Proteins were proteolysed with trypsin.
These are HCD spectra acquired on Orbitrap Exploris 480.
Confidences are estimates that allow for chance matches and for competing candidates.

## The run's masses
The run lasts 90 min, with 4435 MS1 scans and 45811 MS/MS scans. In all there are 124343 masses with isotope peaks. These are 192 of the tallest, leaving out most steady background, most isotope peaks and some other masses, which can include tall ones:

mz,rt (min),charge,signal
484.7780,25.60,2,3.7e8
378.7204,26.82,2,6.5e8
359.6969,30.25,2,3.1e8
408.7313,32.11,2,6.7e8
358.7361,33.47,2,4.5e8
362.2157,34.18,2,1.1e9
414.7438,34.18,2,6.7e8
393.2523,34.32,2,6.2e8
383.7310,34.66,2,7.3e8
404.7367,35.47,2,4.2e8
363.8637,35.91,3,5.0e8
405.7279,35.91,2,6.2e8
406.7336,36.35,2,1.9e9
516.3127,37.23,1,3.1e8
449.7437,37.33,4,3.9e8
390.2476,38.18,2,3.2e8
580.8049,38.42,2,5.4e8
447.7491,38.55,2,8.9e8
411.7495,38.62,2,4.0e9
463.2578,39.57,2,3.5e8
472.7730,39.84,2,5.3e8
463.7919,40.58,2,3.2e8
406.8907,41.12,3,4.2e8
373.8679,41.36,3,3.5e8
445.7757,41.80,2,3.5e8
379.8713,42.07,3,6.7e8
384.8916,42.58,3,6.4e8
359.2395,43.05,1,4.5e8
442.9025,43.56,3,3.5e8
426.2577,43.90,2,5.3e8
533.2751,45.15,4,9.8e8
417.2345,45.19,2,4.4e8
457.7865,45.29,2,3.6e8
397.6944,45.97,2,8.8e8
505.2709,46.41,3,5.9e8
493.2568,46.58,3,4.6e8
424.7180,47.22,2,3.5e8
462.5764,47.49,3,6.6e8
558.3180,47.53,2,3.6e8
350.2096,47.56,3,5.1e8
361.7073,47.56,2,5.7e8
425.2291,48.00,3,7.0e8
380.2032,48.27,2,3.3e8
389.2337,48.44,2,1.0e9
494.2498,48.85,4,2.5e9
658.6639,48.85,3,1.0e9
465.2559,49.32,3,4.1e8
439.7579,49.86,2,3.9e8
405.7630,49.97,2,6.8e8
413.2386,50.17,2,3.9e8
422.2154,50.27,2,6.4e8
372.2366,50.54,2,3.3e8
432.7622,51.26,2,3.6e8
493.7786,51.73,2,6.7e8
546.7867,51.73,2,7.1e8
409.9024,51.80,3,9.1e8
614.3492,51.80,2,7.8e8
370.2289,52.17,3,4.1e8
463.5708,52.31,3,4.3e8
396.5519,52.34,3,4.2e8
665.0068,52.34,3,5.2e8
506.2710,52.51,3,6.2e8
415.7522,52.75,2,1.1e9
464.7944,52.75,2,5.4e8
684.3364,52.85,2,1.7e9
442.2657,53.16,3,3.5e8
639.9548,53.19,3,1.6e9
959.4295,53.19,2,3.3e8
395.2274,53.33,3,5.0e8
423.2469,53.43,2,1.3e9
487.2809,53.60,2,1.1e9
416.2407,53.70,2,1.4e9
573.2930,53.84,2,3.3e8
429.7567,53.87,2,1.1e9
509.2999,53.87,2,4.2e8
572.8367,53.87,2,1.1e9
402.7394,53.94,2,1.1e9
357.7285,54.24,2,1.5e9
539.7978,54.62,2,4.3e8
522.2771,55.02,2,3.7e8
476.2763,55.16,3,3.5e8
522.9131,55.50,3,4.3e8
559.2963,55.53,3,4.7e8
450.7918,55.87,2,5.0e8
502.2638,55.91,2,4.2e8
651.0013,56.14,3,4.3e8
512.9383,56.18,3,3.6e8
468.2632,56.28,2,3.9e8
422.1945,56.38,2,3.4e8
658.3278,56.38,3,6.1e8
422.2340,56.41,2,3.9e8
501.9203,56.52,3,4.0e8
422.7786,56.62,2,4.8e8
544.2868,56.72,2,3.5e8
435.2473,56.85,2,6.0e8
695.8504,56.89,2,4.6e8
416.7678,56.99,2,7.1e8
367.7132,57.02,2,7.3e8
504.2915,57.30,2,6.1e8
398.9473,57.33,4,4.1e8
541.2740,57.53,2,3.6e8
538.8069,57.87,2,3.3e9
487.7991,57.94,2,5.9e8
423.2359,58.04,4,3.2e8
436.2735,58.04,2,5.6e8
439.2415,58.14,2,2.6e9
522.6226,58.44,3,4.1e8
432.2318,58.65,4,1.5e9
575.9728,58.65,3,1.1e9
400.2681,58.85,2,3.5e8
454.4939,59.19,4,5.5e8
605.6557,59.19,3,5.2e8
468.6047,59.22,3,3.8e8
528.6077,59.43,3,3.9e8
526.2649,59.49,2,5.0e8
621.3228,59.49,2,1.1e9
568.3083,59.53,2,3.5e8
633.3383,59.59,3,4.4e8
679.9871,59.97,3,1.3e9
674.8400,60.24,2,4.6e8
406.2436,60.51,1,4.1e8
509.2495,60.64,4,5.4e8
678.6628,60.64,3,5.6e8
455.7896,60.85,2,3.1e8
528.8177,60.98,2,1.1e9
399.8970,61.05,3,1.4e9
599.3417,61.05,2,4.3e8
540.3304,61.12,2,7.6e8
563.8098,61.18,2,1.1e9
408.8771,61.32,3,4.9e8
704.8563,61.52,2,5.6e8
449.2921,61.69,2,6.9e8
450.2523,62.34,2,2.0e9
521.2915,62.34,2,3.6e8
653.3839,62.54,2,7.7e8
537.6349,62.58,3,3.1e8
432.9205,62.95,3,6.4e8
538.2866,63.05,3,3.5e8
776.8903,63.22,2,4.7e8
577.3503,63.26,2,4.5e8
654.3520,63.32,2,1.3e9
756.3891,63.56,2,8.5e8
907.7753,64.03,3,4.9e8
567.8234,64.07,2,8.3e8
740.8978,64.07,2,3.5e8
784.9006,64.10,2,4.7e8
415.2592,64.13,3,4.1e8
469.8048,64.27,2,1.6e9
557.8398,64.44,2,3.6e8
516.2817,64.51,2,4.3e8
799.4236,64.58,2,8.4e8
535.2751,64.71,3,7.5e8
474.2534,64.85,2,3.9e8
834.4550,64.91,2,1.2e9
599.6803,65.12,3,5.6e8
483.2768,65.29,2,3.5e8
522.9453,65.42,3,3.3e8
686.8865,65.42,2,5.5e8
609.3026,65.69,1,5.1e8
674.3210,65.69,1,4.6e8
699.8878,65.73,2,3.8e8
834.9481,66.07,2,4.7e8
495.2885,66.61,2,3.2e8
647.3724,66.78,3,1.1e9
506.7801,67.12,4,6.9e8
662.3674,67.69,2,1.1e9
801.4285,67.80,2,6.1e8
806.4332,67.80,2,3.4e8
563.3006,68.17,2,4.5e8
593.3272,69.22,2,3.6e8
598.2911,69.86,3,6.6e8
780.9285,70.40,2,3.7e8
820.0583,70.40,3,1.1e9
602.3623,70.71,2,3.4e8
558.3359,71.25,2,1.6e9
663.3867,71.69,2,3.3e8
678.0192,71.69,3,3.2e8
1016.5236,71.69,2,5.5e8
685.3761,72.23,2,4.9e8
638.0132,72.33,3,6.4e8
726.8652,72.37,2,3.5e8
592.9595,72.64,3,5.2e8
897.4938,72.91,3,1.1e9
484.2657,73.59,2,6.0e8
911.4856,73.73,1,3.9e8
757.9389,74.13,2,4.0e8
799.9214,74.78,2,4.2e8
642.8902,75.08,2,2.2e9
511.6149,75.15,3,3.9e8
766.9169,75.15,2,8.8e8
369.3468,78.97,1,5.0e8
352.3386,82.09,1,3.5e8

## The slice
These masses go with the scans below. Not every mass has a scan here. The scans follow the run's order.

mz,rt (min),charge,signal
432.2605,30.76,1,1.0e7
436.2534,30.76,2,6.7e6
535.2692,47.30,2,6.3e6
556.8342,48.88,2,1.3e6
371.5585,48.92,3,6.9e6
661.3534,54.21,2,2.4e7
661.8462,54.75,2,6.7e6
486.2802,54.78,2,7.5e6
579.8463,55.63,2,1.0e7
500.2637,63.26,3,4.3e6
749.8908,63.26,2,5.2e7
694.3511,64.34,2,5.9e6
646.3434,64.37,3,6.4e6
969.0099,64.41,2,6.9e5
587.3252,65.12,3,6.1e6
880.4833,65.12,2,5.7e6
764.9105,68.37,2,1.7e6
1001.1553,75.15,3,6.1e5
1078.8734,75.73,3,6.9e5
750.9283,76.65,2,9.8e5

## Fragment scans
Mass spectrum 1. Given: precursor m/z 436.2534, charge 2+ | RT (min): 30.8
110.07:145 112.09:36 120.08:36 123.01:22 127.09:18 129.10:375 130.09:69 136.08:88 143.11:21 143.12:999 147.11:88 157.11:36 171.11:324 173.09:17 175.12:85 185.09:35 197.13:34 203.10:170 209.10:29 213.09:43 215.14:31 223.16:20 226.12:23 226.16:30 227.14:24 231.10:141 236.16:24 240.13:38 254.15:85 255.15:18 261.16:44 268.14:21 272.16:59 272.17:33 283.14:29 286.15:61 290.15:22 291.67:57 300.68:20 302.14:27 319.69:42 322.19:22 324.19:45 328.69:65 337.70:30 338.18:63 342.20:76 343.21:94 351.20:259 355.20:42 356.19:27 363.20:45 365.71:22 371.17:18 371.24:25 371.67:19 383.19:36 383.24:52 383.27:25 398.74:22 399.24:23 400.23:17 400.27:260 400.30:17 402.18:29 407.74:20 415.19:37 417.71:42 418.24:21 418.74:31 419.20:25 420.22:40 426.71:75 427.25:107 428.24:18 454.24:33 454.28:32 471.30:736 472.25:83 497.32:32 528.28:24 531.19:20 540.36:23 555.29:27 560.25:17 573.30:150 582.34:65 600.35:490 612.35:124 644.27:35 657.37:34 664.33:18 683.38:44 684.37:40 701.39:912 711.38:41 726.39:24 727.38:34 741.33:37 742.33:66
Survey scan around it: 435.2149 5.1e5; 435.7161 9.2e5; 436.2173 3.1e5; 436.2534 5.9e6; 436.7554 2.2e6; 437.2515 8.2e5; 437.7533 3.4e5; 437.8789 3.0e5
Peak annotations: y1 +K at 147.11, y3 +PR at 400.27, y4 +A at 471.30, y4²⁺ at 236.16, y5 +E at 600.35, y5²⁺ at 300.68, y6 +T at 701.39, y6²⁺ at 351.20, y7²⁺ +L at 407.74, b2 +GL at 171.11, b3 +T at 272.16, b7²⁺ at 363.20, y1-H2O at 129.10, y1-NH3 at 130.09, y3-NH3 at 383.24, y4-NH3 at 454.28, y5-H2O at 582.34, y5-H2O²⁺ at 291.67, y6-H2O at 683.38, y6-NH3 at 684.37, y6-H2O²⁺ at 342.20, y7-H2O²⁺ at 398.74, b3-H2O at 254.15, b4-H2O at 383.19, a2 at 143.12, precursor-H2O²⁺ at 427.25, internal LT-H2O at 197.13, internal TE-CO at 203.10, internal TE-H2O at 213.09, internal LT at 215.14, internal TE at 231.10, internal TEA at 302.14, Imm-R-NH3 at 112.09, y7-H2O²⁺ isotope at 399.24
Candidate: GLTEAPRK
Assignment confidence: 99%

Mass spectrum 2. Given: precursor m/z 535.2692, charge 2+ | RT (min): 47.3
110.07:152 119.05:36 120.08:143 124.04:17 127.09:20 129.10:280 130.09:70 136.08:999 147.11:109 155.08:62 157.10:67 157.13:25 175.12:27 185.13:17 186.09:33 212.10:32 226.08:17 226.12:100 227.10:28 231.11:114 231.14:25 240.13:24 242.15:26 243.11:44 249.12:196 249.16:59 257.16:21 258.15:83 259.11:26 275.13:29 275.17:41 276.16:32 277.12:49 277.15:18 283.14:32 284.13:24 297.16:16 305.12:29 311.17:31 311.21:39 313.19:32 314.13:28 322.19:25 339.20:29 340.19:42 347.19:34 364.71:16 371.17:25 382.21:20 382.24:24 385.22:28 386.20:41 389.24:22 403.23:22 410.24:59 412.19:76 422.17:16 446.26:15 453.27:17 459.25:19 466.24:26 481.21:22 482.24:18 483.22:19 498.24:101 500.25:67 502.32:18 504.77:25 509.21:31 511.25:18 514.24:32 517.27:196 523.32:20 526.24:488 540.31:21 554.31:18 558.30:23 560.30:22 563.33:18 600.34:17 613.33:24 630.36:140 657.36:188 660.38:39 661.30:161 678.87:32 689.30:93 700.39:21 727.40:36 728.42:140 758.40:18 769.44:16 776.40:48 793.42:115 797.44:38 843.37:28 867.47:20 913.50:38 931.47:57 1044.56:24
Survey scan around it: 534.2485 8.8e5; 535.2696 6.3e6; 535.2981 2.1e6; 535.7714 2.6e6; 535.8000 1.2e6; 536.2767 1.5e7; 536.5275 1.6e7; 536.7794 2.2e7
Peak annotations: y1 +K at 147.11, y2 +Q at 275.17, y3 +Q at 403.23, y4 +N at 517.27, y5 +I at 630.36, y6 +Y at 793.42, b2 +EF at 277.12, y1-H2O at 129.10, y1-NH3 at 130.09, y2-H2O at 257.16, y2-NH3 at 258.15, y3-H2O at 385.22, y3-NH3 at 386.20, y4-NH3 at 500.25, y5-NH3 at 613.33, y6-NH3 at 776.40, b2-H2O at 259.11, b3-H2O at 422.17, a2 at 249.12, internal NQQ at 371.17, Imm-F at 120.08, Imm-Y at 136.08
Candidate: EFYINQQK
Assignment confidence: 99%

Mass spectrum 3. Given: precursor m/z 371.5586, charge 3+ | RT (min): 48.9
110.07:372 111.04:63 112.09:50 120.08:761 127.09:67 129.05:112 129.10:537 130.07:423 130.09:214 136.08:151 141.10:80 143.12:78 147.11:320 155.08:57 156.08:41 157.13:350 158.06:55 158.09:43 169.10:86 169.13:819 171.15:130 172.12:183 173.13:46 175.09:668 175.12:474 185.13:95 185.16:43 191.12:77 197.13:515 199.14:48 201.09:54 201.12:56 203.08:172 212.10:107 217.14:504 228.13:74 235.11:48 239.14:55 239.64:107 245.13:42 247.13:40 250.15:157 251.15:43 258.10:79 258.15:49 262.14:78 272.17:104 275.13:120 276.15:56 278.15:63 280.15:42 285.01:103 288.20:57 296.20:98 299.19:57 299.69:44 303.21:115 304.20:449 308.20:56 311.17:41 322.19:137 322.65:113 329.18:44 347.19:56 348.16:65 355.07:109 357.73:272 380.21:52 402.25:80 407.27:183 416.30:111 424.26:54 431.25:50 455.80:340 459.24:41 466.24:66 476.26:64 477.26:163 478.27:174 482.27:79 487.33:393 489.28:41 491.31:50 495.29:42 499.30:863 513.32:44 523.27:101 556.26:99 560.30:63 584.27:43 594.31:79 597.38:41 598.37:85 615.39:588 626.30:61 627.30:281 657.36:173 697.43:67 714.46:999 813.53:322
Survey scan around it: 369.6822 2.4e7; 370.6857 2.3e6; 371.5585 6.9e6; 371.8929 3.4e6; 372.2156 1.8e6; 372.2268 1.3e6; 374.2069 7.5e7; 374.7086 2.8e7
Peak annotations: y1 +R at 175.12, y2 +K at 303.21, y3 +L at 416.30, y4 +A at 487.33, y5 +Q at 615.39, y5²⁺ at 308.20, y6 +V at 714.46, y6²⁺ at 357.73, y7 +V at 813.53, y7²⁺ at 407.27, y8²⁺ +P at 455.80, y8³⁺ at 304.20, y9²⁺ +A at 491.31, b2 +MA at 203.08, y1-NH3 at 158.09, y5-NH3 at 598.37, y5-NH3²⁺ at 299.69, y6-NH3 at 697.43, a2 at 175.09, internal PVV at 296.20, internal PVVQ at 424.26, internal PVVQA at 495.29, Imm-R-NH3 at 112.09
Candidate: MAPVVQALKR
Assignment confidence: 99%

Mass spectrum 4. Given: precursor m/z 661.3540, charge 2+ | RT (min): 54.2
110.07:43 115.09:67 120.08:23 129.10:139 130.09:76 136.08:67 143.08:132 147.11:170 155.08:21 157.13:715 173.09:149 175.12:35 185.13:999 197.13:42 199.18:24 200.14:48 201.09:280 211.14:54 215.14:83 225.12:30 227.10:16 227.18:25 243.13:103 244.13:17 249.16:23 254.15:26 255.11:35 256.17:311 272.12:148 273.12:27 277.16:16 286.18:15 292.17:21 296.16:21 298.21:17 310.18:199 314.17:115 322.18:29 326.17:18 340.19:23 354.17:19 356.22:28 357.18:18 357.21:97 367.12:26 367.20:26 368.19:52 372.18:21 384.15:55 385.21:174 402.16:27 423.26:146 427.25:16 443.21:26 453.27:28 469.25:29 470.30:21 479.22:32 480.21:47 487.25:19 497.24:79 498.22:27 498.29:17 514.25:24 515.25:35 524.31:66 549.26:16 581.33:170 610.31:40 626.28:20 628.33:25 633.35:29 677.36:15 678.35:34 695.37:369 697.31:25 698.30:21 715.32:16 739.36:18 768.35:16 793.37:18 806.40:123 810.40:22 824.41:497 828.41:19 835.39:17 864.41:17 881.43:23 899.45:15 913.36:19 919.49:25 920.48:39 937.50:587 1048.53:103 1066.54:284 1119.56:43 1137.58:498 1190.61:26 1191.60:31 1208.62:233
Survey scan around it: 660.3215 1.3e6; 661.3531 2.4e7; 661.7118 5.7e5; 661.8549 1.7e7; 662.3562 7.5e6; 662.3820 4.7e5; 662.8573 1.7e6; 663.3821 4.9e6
Peak annotations: y1 +K at 147.11, y2 +Y at 310.18, y3 +L at 423.26, y4 +T at 524.31, y5 +G at 581.33, y6 +N at 695.37, y7 +E at 824.41, y8 +L at 937.50, y8²⁺ at 469.25, y9 +E at 1066.54, y10 +A at 1137.58, y11 +A at 1208.62, b2 +LA at 185.13, b3 +A at 256.17, b4 +E at 385.21, b5 +L at 498.29, b9 at 899.45, y1-H2O at 129.10, y1-NH3 at 130.09, y2-H2O at 292.17, y6-H2O at 677.36, y6-NH3 at 678.35, y7-H2O at 806.40, y8-H2O at 919.49, y9-H2O at 1048.53, y10-H2O at 1119.56, y11-H2O at 1190.61, y11-NH3 at 1191.60, b4-H2O at 367.20, b9-H2O at 881.43, a2 at 157.13, a4 at 357.21, a5 at 470.30, internal AA-CO at 115.09, internal AA at 143.08, internal AE-CO at 173.09, internal TL-H2O at 197.13, internal AE at 201.09, internal TL at 215.14, internal EL-H2O at 225.12, internal EL at 243.13, internal LY-CO at 249.16, internal NGT-H2O at 255.11, internal AAE at 272.12, internal NGT at 273.12, internal LY at 277.16, internal AEL-H2O at 296.16, internal AEL at 314.17, internal ELE-H2O at 354.17, internal LEN at 357.18, internal ELE at 372.18, internal ENGT at 402.16, internal AELE at 443.21, Imm-Y at 136.08
Candidate: LAAELENGTLYK
Assignment confidence: 99%

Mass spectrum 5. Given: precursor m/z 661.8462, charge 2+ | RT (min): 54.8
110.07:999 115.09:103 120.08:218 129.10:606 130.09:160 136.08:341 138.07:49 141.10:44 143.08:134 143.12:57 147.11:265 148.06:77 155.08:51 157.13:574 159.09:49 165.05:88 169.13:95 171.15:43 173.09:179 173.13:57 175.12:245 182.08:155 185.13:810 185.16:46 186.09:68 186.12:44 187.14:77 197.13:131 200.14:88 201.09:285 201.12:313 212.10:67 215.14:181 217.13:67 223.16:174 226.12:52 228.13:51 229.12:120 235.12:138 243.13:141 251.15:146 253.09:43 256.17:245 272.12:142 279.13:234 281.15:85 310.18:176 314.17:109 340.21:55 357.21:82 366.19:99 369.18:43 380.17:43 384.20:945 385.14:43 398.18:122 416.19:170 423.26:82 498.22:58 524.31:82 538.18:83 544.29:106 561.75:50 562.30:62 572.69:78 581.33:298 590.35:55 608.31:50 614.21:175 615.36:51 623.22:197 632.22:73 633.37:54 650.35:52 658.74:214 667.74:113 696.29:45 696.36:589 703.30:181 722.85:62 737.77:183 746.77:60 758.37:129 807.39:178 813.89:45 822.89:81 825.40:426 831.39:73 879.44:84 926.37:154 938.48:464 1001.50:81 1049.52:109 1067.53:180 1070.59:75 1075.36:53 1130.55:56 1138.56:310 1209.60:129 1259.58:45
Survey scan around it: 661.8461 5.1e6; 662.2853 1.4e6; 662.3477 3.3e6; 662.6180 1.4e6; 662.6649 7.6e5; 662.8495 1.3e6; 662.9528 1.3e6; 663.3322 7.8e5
Against scan 4, the neutral mass is about 0.98 Da heavier. Recurring here: scan 4's b2, b3, y1, y2, y3, y4 and y5. Shifted by that mass: scan 4's y6 to 696.36, y7 to 825.40, y8 to 938.48, y9 to 1067.53, y10 to 1138.56.
Peak annotations: y1 +K at 147.11, y2 +Y at 310.18, y3 +L at 423.26, y4 +T at 524.31, y5 +G at 581.33, y6 +N[Deamidated] at 696.36, y7 +E at 825.40, y8 +L at 938.48, y9 +E at 1067.53, y10 +A at 1138.56, y11 +A at 1209.60, b2 +LA at 185.13, b3 +A at 256.17, y1-H2O at 129.10, y1-NH3 at 130.09, y7-H2O at 807.39, y9-H2O at 1049.52, a2 at 157.13, internal AAE at 272.12, internal AEL at 314.17, Imm-Y at 136.08
Candidate: LAAELEN[Deamidated]GTLYK
Assignment confidence: 99%

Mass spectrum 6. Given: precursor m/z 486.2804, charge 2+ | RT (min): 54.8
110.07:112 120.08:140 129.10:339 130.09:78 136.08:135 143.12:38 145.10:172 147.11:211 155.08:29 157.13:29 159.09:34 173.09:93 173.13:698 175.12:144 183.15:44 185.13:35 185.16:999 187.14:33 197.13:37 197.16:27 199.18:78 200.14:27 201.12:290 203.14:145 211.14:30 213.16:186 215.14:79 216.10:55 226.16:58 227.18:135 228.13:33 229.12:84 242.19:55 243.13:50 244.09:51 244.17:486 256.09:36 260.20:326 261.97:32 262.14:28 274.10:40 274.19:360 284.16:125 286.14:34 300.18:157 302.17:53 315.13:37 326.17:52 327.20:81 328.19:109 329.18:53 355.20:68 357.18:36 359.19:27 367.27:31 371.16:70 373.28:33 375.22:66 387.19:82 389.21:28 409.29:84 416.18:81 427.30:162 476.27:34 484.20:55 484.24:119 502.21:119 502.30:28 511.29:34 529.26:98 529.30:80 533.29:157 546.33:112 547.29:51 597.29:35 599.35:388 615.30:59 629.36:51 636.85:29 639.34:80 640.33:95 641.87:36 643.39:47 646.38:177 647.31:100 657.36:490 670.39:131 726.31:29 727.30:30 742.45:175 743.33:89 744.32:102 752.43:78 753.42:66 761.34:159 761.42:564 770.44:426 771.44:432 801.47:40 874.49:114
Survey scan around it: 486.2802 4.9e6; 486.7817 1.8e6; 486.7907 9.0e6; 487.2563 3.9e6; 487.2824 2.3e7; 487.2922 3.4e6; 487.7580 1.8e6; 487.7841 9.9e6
Peak annotations: y1 +R at 175.12, y2 +V at 274.19, y3 +D at 389.21, y4 +L at 502.30, y5 +P at 599.35, y5²⁺ at 300.18, y6 +A at 670.39, y7 +T at 771.44, b2 +SL at 201.12, b3 +T at 302.17, b3-H2O at 284.16, b4-H2O at 355.20, a2 at 173.13, internal PLD at 326.17, internal LDV at 328.19
Candidate: SLTAPLDVR
Assignment confidence: 99%

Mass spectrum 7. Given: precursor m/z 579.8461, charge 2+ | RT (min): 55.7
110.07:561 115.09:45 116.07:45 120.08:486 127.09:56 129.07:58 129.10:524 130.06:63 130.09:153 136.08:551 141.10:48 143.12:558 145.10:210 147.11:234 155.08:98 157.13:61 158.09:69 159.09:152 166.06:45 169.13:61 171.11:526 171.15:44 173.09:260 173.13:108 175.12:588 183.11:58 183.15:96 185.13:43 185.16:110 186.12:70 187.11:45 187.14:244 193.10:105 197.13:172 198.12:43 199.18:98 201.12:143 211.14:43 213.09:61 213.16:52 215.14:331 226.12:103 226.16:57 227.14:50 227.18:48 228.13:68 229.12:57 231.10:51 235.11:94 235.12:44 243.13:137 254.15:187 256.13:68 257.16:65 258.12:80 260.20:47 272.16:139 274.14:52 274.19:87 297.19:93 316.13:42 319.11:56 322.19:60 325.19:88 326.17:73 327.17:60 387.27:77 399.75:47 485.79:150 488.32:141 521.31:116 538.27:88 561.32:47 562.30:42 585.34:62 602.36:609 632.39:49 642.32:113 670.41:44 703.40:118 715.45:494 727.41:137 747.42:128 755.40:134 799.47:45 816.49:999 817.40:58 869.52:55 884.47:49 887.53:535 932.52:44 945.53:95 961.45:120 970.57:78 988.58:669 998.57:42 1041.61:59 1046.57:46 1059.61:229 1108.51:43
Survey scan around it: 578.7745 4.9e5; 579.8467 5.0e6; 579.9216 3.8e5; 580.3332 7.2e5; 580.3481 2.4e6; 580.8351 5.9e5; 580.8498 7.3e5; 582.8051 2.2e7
Peak annotations: y1 +R at 175.12, y2 +V at 274.19, y3 +L at 387.27, y4 +T at 488.32, y5 +N at 602.36, y6 +L at 715.45, y7 +T at 816.49, y8 +A at 887.53, y9 +T at 988.58, y10 +A at 1059.61, b2 +VA at 171.11, b3 +T at 272.16, y1-NH3 at 158.09, y2-NH3 at 257.16, y5-NH3 at 585.34, y7-NH3 at 799.47, y7-H2O²⁺ at 399.75, y8-H2O at 869.52, y9-H2O at 970.57, y9-H2O²⁺ at 485.79, y10-H2O at 1041.61, y10-H2O²⁺ at 521.31, b3-H2O at 254.15, b4-H2O at 325.19, a2 at 143.12, internal AT-CO at 145.10, internal AT-H2O at 155.08, internal AT at 173.09, internal LV-CO at 185.16, internal TL-CO at 187.14, internal TL-H2O at 197.13, internal LV at 213.16, internal TL at 215.14, internal LN at 228.13, internal TAT-H2O at 256.13, internal TAT at 274.14
Candidate: VATATLNTLVR
Assignment confidence: 99%

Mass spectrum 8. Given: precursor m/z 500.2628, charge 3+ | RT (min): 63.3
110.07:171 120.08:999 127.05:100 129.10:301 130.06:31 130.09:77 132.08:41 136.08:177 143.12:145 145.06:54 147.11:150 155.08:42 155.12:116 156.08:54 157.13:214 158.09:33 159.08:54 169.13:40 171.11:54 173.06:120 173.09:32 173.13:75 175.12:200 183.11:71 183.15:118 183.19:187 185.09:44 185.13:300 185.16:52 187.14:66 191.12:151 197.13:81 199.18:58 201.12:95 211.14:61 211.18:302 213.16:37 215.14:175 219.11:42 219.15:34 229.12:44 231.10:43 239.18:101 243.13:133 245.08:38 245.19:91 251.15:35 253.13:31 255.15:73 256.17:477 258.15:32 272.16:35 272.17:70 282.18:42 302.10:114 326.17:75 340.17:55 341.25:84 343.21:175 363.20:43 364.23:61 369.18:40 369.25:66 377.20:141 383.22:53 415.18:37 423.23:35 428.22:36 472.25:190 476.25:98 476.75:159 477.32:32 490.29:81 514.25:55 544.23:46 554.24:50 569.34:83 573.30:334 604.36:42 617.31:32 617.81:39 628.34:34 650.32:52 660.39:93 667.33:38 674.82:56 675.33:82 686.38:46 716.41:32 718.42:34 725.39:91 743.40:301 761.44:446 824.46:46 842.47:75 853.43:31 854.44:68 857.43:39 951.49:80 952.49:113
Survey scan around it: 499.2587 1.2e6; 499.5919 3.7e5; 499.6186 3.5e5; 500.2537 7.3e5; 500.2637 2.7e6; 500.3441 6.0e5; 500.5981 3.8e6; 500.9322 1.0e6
Peak annotations: y1 +R at 175.12, y2 +P at 272.17, y3 +A at 343.21, y4 +E at 472.25, y5 +T at 573.30, y6 +L at 686.38, y7 +G at 743.40, y8 +V at 842.47, b2 +GD at 173.06, b3 +E at 302.10, b4 +I at 415.18, b5 +E at 544.23, y1-NH3 at 158.09, y2-NH3 at 255.15, y7-H2O at 725.39, y7-H2O²⁺ at 363.20, y8-H2O at 824.46, a2 at 145.06
Candidate: GDEIEIVGLTEAPR
Assignment confidence: 99%

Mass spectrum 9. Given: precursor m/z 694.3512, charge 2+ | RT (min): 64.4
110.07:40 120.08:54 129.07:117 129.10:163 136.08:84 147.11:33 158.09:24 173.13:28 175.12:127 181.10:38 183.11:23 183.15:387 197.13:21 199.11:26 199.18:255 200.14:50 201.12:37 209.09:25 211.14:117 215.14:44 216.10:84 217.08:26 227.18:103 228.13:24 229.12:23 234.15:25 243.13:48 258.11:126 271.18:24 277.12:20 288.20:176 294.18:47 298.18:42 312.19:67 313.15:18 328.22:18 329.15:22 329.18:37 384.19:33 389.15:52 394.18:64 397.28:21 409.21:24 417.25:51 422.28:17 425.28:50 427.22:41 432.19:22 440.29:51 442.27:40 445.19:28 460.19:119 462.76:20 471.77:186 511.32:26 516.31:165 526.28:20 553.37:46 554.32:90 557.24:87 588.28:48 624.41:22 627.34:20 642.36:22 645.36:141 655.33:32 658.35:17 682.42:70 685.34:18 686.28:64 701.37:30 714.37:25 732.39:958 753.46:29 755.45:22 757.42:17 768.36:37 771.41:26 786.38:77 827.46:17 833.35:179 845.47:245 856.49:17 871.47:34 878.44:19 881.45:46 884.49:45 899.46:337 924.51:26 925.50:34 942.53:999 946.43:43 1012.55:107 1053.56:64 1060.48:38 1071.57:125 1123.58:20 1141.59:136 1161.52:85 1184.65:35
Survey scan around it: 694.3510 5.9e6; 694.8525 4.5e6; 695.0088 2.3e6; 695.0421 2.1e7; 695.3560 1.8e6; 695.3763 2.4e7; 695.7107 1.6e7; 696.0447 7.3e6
Peak annotations: y1 +K at 147.11, y2 +S at 234.15, y3 +C[Carbamidomethyl] at 394.18, y4 +Y at 557.24, y5 +E at 686.28, y6 +F at 833.35, y7 +I at 946.43, y8 +N at 1060.48, y9 +T at 1161.52, b2 +LI at 227.18, b3 +T at 328.22, y1-H2O at 129.10, a2 at 199.18, Imm-F at 120.08, Imm-Y at 136.08
Candidate: LITNIFEYC[Carbamidomethyl]SK
Assignment confidence: 90%
Further peaks fit a co-eluting peptide: GAEMAKPTLLEPISEVEIR (3+, m/z 695.04): b2 at 129.07, y1 at 175.12, b3 at 258.11, y2 at 288.20, b4 at 389.15, y3 at 417.25, b5 at 460.19, y4 at 516.31, b6 at 588.28, y5 at 645.36, b7 at 685.34, y6 at 732.39, b8 at 786.38, y7 at 845.47, b9 at 899.46, y8 at 942.53, b10 at 1012.55, y9 at 1071.57, b11 at 1141.59, y10 at 1184.65

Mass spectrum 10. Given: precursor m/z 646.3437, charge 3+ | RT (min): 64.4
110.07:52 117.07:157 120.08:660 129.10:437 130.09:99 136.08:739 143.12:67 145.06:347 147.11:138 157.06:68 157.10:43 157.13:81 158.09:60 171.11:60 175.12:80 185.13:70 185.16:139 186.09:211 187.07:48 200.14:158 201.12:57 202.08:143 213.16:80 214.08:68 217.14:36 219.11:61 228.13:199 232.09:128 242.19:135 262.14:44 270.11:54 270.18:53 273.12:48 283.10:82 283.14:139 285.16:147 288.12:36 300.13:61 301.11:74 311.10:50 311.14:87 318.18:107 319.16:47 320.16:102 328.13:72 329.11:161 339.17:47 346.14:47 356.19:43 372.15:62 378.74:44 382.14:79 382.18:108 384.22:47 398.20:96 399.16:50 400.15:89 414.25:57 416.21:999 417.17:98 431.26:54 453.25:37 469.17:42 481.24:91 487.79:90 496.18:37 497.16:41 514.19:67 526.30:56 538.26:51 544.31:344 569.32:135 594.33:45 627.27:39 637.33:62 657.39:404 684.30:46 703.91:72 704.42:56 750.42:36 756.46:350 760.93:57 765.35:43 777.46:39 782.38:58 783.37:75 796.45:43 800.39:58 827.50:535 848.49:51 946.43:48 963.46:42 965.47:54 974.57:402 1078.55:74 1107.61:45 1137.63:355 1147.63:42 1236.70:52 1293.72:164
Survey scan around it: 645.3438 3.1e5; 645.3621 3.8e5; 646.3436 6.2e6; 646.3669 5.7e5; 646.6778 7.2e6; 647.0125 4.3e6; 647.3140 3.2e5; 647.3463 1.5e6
Peak annotations: y1 +K at 147.11, y2 +D at 262.14, y3 +G at 319.16, y4 +P at 416.21, y5 +K at 544.31, y6 +L at 657.39, y7 +V at 756.46, y7²⁺ at 378.74, y8 +A at 827.50, y8²⁺ at 414.25, y9 +F at 974.57, y9²⁺ at 487.79, y10 +Y at 1137.63, y10²⁺ at 569.32, y11 +V at 1236.70, y12 +G at 1293.72, y13²⁺ +L at 703.91, y14²⁺ +N at 760.93, y15²⁺ +A at 796.45, b2 +SG at 145.06, b3 +S at 232.09, b4 +N at 346.14, b5 +A at 417.17, b9 at 800.39, b10 +Y at 963.46, y1-H2O at 129.10, y1-NH3 at 130.09, y4-H2O at 398.20, y5-H2O at 526.30, b3-H2O at 214.08, b4-H2O at 328.13, b4-NH3 at 329.11, b5-H2O at 399.16, b5-NH3 at 400.15, b6-NH3 at 514.19, b7-NH3 at 627.27, b8-NH3 at 684.30, b9-H2O at 782.38, b9-NH3 at 783.37, b10-NH3 at 946.43, a2 at 117.07, internal LG-CO at 143.12, internal GV at 157.10, internal NA-CO at 158.09, internal LG at 171.11, internal VL-CO at 185.16, internal NA at 186.09, internal NL-CO at 200.14, internal SN at 202.08, internal VL at 213.16, internal FA at 219.11, internal NL at 228.13, internal LK at 242.19, internal PGD at 270.11, internal LGV at 270.18, internal SNA at 273.12, internal YF-CO at 283.14, internal NLG at 285.16, internal NAN at 300.13, internal YF at 311.14, internal FAV at 318.18, internal GVY at 320.16, internal ANLG at 356.19, internal YFA at 382.18, internal NLGV at 384.22, internal FAVL at 431.26, internal VYFA at 481.24, Imm-F at 120.08, Imm-Y at 136.08
Candidate: SGSNANLGVYFAVLKPGDK
Assignment confidence: 99%

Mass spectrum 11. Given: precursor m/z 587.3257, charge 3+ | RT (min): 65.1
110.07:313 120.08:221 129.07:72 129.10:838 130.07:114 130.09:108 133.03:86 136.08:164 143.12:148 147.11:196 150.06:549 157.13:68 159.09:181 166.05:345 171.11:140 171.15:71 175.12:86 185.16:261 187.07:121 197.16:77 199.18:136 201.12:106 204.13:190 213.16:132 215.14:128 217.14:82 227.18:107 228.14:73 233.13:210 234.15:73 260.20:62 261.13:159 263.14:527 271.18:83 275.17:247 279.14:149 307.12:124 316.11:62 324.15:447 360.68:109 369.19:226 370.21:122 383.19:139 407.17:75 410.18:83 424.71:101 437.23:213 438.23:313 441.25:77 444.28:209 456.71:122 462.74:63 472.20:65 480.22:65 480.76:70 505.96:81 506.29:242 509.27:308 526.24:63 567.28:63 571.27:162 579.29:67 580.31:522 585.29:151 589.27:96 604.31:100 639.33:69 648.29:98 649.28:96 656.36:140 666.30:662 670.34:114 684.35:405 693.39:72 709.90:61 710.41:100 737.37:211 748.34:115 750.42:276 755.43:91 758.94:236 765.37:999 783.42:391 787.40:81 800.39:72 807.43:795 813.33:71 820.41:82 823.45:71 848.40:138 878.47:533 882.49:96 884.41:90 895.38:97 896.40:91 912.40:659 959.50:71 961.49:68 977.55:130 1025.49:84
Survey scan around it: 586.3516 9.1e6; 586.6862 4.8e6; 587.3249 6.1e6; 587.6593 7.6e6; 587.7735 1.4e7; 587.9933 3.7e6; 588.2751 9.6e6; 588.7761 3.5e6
Peak annotations: y1 +K at 147.11, y2 +G at 204.13, y3 +A at 275.17, y4 +Y at 438.23, y5 +A at 509.27, y6 +A at 580.31, y7 +L at 693.39, y8 +G at 750.42, y9 +G at 807.43, y10 +A at 878.47, y11 +V at 977.55, b2 +IL at 227.18, b7 at 684.35, b8 +V at 783.42, b9 +V at 882.49, y1-H2O at 129.10, y1-NH3 at 130.09, y11-NH3²⁺ at 480.76, a2 at 199.18, a7 at 656.36, a8 at 755.43, internal GAV at 228.14, internal EEG at 316.11, Imm-Y at 136.08
Candidate: ILAEEGAVVAGGLAAYAGK
Assignment confidence: 99%

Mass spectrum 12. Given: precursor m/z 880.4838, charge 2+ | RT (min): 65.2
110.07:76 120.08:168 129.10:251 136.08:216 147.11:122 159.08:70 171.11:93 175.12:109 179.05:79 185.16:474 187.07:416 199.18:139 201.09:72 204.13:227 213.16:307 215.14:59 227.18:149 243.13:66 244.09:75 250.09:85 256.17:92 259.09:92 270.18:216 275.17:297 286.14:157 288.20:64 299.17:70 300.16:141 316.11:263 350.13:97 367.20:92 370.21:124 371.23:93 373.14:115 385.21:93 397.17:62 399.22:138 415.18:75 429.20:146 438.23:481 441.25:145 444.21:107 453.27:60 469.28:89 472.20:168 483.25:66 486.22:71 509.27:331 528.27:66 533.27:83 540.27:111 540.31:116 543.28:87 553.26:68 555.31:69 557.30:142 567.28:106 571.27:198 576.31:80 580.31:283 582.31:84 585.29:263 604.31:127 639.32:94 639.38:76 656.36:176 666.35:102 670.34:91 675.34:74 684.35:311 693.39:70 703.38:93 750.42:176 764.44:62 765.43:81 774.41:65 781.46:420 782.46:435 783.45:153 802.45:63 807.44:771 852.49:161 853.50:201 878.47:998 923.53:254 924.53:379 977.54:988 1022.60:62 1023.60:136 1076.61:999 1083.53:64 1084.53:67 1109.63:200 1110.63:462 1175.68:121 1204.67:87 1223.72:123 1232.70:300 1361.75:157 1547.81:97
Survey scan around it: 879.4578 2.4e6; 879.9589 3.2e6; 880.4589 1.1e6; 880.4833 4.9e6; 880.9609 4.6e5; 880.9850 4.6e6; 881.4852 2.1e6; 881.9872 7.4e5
The same neutral mass as scan 11, at another charge and at about the same time. The peaks in common include scan 11's y4, y5, y6, y7, y8, y9, y10 and y11.
Peak annotations: y1 +K at 147.11, y2 +G at 204.13, y3 +A at 275.17, y4 +Y at 438.23, y5 +A at 509.27, y6 +A at 580.31, y7 +L at 693.39, y8 +G at 750.42, y9 +G at 807.44, y10 +A at 878.47, y11 +V at 977.54, y12 +V at 1076.61, y14 +GA at 1204.67, b2 +IL at 227.18, b7 at 684.35, y1-H2O at 129.10, b7-H2O at 666.35, a2 at 199.18, a7 at 656.36, internal LAA at 256.17, internal AVV at 270.18, internal AGGL at 299.17, internal EEG at 316.11, Imm-Y at 136.08
Candidate: ILAEEGAVVAGGLAAYAGK
Assignment confidence: 99%

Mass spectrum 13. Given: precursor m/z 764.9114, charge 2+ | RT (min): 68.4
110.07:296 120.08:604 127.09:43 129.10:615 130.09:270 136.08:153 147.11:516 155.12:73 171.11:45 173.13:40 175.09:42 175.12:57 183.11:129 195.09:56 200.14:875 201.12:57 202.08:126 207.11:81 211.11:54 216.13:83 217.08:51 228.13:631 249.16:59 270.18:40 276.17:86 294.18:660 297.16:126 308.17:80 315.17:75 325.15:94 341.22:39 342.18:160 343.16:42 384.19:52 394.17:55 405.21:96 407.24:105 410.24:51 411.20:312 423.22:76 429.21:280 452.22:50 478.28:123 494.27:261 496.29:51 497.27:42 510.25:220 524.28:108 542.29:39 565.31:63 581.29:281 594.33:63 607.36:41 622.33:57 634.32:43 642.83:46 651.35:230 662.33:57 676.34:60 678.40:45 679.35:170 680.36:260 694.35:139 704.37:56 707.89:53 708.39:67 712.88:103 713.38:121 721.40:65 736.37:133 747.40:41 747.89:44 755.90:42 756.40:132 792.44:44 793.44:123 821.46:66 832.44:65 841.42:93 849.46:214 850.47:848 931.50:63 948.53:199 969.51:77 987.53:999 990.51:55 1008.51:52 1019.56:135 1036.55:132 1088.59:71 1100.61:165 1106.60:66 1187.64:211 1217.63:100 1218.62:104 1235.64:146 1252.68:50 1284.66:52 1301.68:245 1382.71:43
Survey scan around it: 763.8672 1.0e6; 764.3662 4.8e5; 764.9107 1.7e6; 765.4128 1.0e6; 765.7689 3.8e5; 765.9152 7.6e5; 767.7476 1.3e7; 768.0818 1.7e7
Peak annotations: y1 +K at 147.11, y2 +F at 294.18, y3 +E at 423.22, y4 +S at 510.25, y5 +A at 581.29, y6 +V at 680.36, y7 +L at 793.44, y8 +G at 850.47, y9 +H at 987.53, y9²⁺ at 494.27, y10 +I at 1100.61, y11 +S at 1187.64, y11²⁺ at 594.33, y12 +N at 1301.68, y12²⁺ at 651.35, y13²⁺ +L at 707.89, b2 +NL at 228.13, b3 +N at 342.18, b4 +S at 429.21, b5 +I at 542.29, b6 +H at 679.35, b7 +G at 736.37, b8 +L at 849.46, b9 +V at 948.53, b10 +A at 1019.56, b11 +S at 1106.60, b12 +E at 1235.64, b13 +F at 1382.71, y1-H2O at 129.10, y1-NH3 at 130.09, y2-H2O at 276.17, y3-H2O at 405.21, y9-H2O at 969.51, y12-NH3 at 1284.66, y12-NH3²⁺ at 642.83, b2-NH3 at 211.11, b3-NH3 at 325.15, b4-H2O at 411.20, b5-H2O at 524.28, b6-NH3 at 662.33, b9-NH3 at 931.50, b11-H2O at 1088.59, b12-H2O at 1217.63, a2 at 200.14, a8 at 821.46, precursor-H2O²⁺ at 755.90, precursor-NH3²⁺ at 756.40, internal GL at 171.11, internal SI-CO at 173.13, internal SI-H2O at 183.11, internal HG at 195.09, internal SI at 201.12, internal NS at 202.08, internal SE at 217.08, internal GLV at 270.18, internal LNS-H2O at 297.16, internal IHG at 308.17, internal LNS at 315.17, internal GLVA at 341.22, internal HGLV at 407.24, internal NSIH at 452.22, Imm-H at 110.07, Imm-F at 120.08, y13²⁺ isotope at 708.39, b12-H2O isotope at 1218.62
Candidate: NLNSIHGLVASEFK
Assignment confidence: 99%

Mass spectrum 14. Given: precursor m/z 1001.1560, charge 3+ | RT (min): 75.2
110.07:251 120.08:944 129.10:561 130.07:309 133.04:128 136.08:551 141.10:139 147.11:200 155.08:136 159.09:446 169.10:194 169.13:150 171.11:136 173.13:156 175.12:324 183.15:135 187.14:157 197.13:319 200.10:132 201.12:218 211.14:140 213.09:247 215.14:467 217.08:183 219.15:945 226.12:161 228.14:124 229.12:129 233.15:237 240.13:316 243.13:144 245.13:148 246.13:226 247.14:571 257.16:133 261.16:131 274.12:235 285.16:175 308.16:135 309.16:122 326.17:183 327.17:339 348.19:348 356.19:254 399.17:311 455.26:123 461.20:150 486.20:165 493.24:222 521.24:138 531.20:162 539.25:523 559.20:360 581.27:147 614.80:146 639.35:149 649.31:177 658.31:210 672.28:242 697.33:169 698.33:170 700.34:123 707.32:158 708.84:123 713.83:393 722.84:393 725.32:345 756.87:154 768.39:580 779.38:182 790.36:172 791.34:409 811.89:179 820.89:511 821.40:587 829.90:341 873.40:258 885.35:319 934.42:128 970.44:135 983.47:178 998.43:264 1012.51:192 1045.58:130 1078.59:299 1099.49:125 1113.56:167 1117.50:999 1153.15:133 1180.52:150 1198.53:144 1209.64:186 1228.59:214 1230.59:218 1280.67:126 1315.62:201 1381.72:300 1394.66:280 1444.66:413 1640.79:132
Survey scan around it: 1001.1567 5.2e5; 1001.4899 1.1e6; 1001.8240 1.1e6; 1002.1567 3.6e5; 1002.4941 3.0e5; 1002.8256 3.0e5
Peak annotations: y2 +LT at 233.15, y6 at 791.34, y10 at 1117.50, y11 +I at 1230.59, b2 +FV at 247.14, b3 +T at 348.19, b5 +YK at 639.35, b6 +E at 768.39, b8 +PF at 1012.51, b9 +T at 1113.56, b10 +D at 1228.59, b10²⁺ at 614.80, b11 +S at 1315.62, b11²⁺ at 658.31, b12 +E at 1444.66, b12²⁺ at 722.84, b13²⁺ +I at 779.38, b14²⁺ +T at 829.90, y2-H2O at 215.14, y10-H2O at 1099.49, b4-H2O at 493.24, b11-H2O²⁺ at 649.31, b12-H2O²⁺ at 713.83, b14-H2O at 1640.79, b14-H2O²⁺ at 820.89, a2 at 219.15, internal PA-CO at 141.10, internal PA at 169.10, internal VT-CO at 173.13, internal IP-CO at 183.15, internal VT at 201.12, internal IP at 211.14, internal PD at 213.09, internal TD at 217.08, internal PAA at 240.13, internal EI at 243.13, internal PF at 245.13, internal C[Carbamidomethyl]L-CO at 246.13, internal C[Carbamidomethyl]L at 274.12, internal PAAS at 327.17, internal PDW at 399.17, internal PFTD at 461.20, internal SPDW at 486.20, internal PAASPD at 539.25, internal PDWC[Carbamidomethyl] at 559.20, internal PDWC[Carbamidomethyl]L at 672.28, Imm-F at 120.08, Imm-C(cam) at 133.04, Imm-Y at 136.08, Imm-W at 159.09, b14-H2O²⁺ isotope at 821.40
Candidate: FVTYKEPFTDSEITLIPAASPDWC[Carbamidomethyl]LT
Assignment confidence: 99%

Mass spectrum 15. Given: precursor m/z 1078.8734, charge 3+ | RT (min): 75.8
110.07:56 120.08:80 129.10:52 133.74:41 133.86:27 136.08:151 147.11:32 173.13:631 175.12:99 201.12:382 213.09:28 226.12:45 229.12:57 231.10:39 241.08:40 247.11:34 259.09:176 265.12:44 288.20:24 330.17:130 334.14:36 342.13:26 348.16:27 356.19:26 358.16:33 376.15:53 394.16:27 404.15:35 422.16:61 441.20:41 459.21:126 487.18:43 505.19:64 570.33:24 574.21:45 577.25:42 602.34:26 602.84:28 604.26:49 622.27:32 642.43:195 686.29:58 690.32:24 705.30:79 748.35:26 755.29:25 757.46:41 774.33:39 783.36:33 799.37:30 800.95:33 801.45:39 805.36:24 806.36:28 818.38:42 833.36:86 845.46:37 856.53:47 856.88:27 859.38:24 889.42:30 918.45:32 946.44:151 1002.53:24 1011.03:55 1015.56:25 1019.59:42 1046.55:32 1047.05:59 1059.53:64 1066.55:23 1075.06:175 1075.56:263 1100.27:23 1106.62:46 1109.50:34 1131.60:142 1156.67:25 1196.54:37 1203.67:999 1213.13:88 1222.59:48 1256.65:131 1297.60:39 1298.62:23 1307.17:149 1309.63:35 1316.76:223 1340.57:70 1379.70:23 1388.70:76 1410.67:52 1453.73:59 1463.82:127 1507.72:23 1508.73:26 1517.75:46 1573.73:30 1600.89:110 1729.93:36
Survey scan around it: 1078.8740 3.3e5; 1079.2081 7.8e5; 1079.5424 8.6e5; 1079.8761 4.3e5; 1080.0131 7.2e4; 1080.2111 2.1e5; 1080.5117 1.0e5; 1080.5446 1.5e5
Peak annotations: y1 +R at 175.12, y2 +L at 288.20, y5 +QLL at 642.43, y6 +D at 757.46, y7 +V at 856.53, y8 +Y at 1019.59, y9 +S at 1106.62, y10 +P at 1203.67, y10²⁺ at 602.34, y11 +I at 1316.76, y12 +F at 1463.82, y13 +H at 1600.89, y13²⁺ at 800.95, y14 +E at 1729.93, y17²⁺ +GAY at 1011.03, y18²⁺ +A at 1046.55, y19²⁺ +G at 1075.06, y20²⁺ +L at 1131.60, y21²⁺ +Y at 1213.13, y22²⁺ +S at 1256.65, y23²⁺ +T at 1307.17, y24²⁺ +Y at 1388.70, y26²⁺ +EE at 1517.75, b2 +TV at 201.12, b3 +E at 330.17, b4 +E at 459.21, b5 +Y at 622.27, y19-NH3²⁺ at 1066.55, y24-H2O²⁺ at 1379.70, y26-H2O²⁺ at 1508.73, b4-H2O at 441.20, b5-H2O at 604.26, b6-H2O at 705.30, b11-H2O at 1196.54, a2 at 173.13, internal VE at 229.12, internal EE-CO at 231.10, internal EE-H2O at 241.08, internal YT-H2O at 247.11, internal EE at 259.09, internal YT at 265.12, internal PSY at 348.16, internal VEE at 358.16, internal EYT-H2O at 376.15, internal EYT at 394.16, internal EEY-H2O at 404.15, internal EEY at 422.16, Imm-H at 110.07, Imm-F at 120.08, Imm-Y at 136.08, y10²⁺ isotope at 602.84, y13²⁺ isotope at 801.45, y18²⁺ isotope at 1047.05, y19²⁺ isotope at 1075.56
Candidate: TVEEYTSYLGAGAYEHFIPSYVDQLLLR
Assignment confidence: 99%

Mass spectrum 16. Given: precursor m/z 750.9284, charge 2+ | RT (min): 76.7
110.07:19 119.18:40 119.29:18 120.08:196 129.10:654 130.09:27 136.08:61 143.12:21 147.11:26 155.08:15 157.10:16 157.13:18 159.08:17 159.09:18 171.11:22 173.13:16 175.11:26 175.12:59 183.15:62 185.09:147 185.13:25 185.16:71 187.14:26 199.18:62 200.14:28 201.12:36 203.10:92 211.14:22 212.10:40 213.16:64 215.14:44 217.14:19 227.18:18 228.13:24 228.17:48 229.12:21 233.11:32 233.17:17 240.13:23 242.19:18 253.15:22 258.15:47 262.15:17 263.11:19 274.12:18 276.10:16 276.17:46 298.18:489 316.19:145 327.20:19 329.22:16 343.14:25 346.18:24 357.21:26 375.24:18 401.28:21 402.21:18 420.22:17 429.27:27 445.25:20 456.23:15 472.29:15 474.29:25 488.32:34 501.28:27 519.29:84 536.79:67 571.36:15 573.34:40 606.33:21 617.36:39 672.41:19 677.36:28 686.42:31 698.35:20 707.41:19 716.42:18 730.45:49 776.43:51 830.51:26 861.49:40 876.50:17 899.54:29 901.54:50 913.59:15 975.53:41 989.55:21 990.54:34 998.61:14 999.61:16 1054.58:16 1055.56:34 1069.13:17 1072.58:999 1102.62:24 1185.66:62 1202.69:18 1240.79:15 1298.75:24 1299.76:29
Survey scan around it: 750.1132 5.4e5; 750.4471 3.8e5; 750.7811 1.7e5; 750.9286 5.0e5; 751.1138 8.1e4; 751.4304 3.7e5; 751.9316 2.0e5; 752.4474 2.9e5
Peak annotations: y1 +R at 175.12, y2 +S at 262.15, y3 +L at 375.24, y4 +L at 488.32, y5 +E at 617.36, y6 +L at 730.45, y7 +M at 861.49, y8 +N at 975.53, y9 +P at 1072.58, y9²⁺ at 536.79, y10 +I at 1185.66, y11 +L at 1298.75, b2 +TT at 203.10, b3 +L at 316.19, b4 +I at 429.27, y6-NH3²⁺ at 357.21, y9-H2O at 1054.58, y9-NH3 at 1055.56, b2-H2O at 185.09, b3-H2O at 298.18, a2 at 175.11, a4 at 401.28, internal LS-CO at 173.13, internal IP-CO at 183.15, internal TL-CO at 187.14, internal LI-CO at 199.18, internal LS at 201.12, internal IP at 211.14, internal PN at 212.10, internal TL at 215.14, internal LI at 227.18, internal PNM at 343.14, internal IPNM at 456.23, internal PNMLEL at 698.35, y11 isotope at 1299.76
Candidate: TTLIPNMLELLSR
Assignment confidence: 99%

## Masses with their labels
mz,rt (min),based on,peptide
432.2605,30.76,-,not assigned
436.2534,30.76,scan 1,GLTEAPRK
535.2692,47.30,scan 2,EFYINQQK
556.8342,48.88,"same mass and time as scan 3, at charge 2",MAPVVQALKR
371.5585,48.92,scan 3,MAPVVQALKR
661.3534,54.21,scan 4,LAAELENGTLYK
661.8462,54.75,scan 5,LAAELEN[Deamidated]GTLYK
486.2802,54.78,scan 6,SLTAPLDVR
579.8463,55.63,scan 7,VATATLNTLVR
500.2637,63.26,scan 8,GDEIEIVGLTEAPR
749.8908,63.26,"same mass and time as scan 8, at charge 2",GDEIEIVGLTEAPR
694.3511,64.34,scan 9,LITNIFEYC[Carbamidomethyl]SK
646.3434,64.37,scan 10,SGSNANLGVYFAVLKPGDK
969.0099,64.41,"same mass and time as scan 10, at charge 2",SGSNANLGVYFAVLKPGDK
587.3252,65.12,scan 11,ILAEEGAVVAGGLAAYAGK
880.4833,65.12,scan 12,ILAEEGAVVAGGLAAYAGK
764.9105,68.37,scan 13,NLNSIHGLVASEFK
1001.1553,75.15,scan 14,FVTYKEPFTDSEITLIPAASPDWC[Carbamidomethyl]LT
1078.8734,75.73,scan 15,TVEEYTSYLGAGAYEHFIPSYVDQLLLR
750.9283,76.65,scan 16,TTLIPNMLELLSR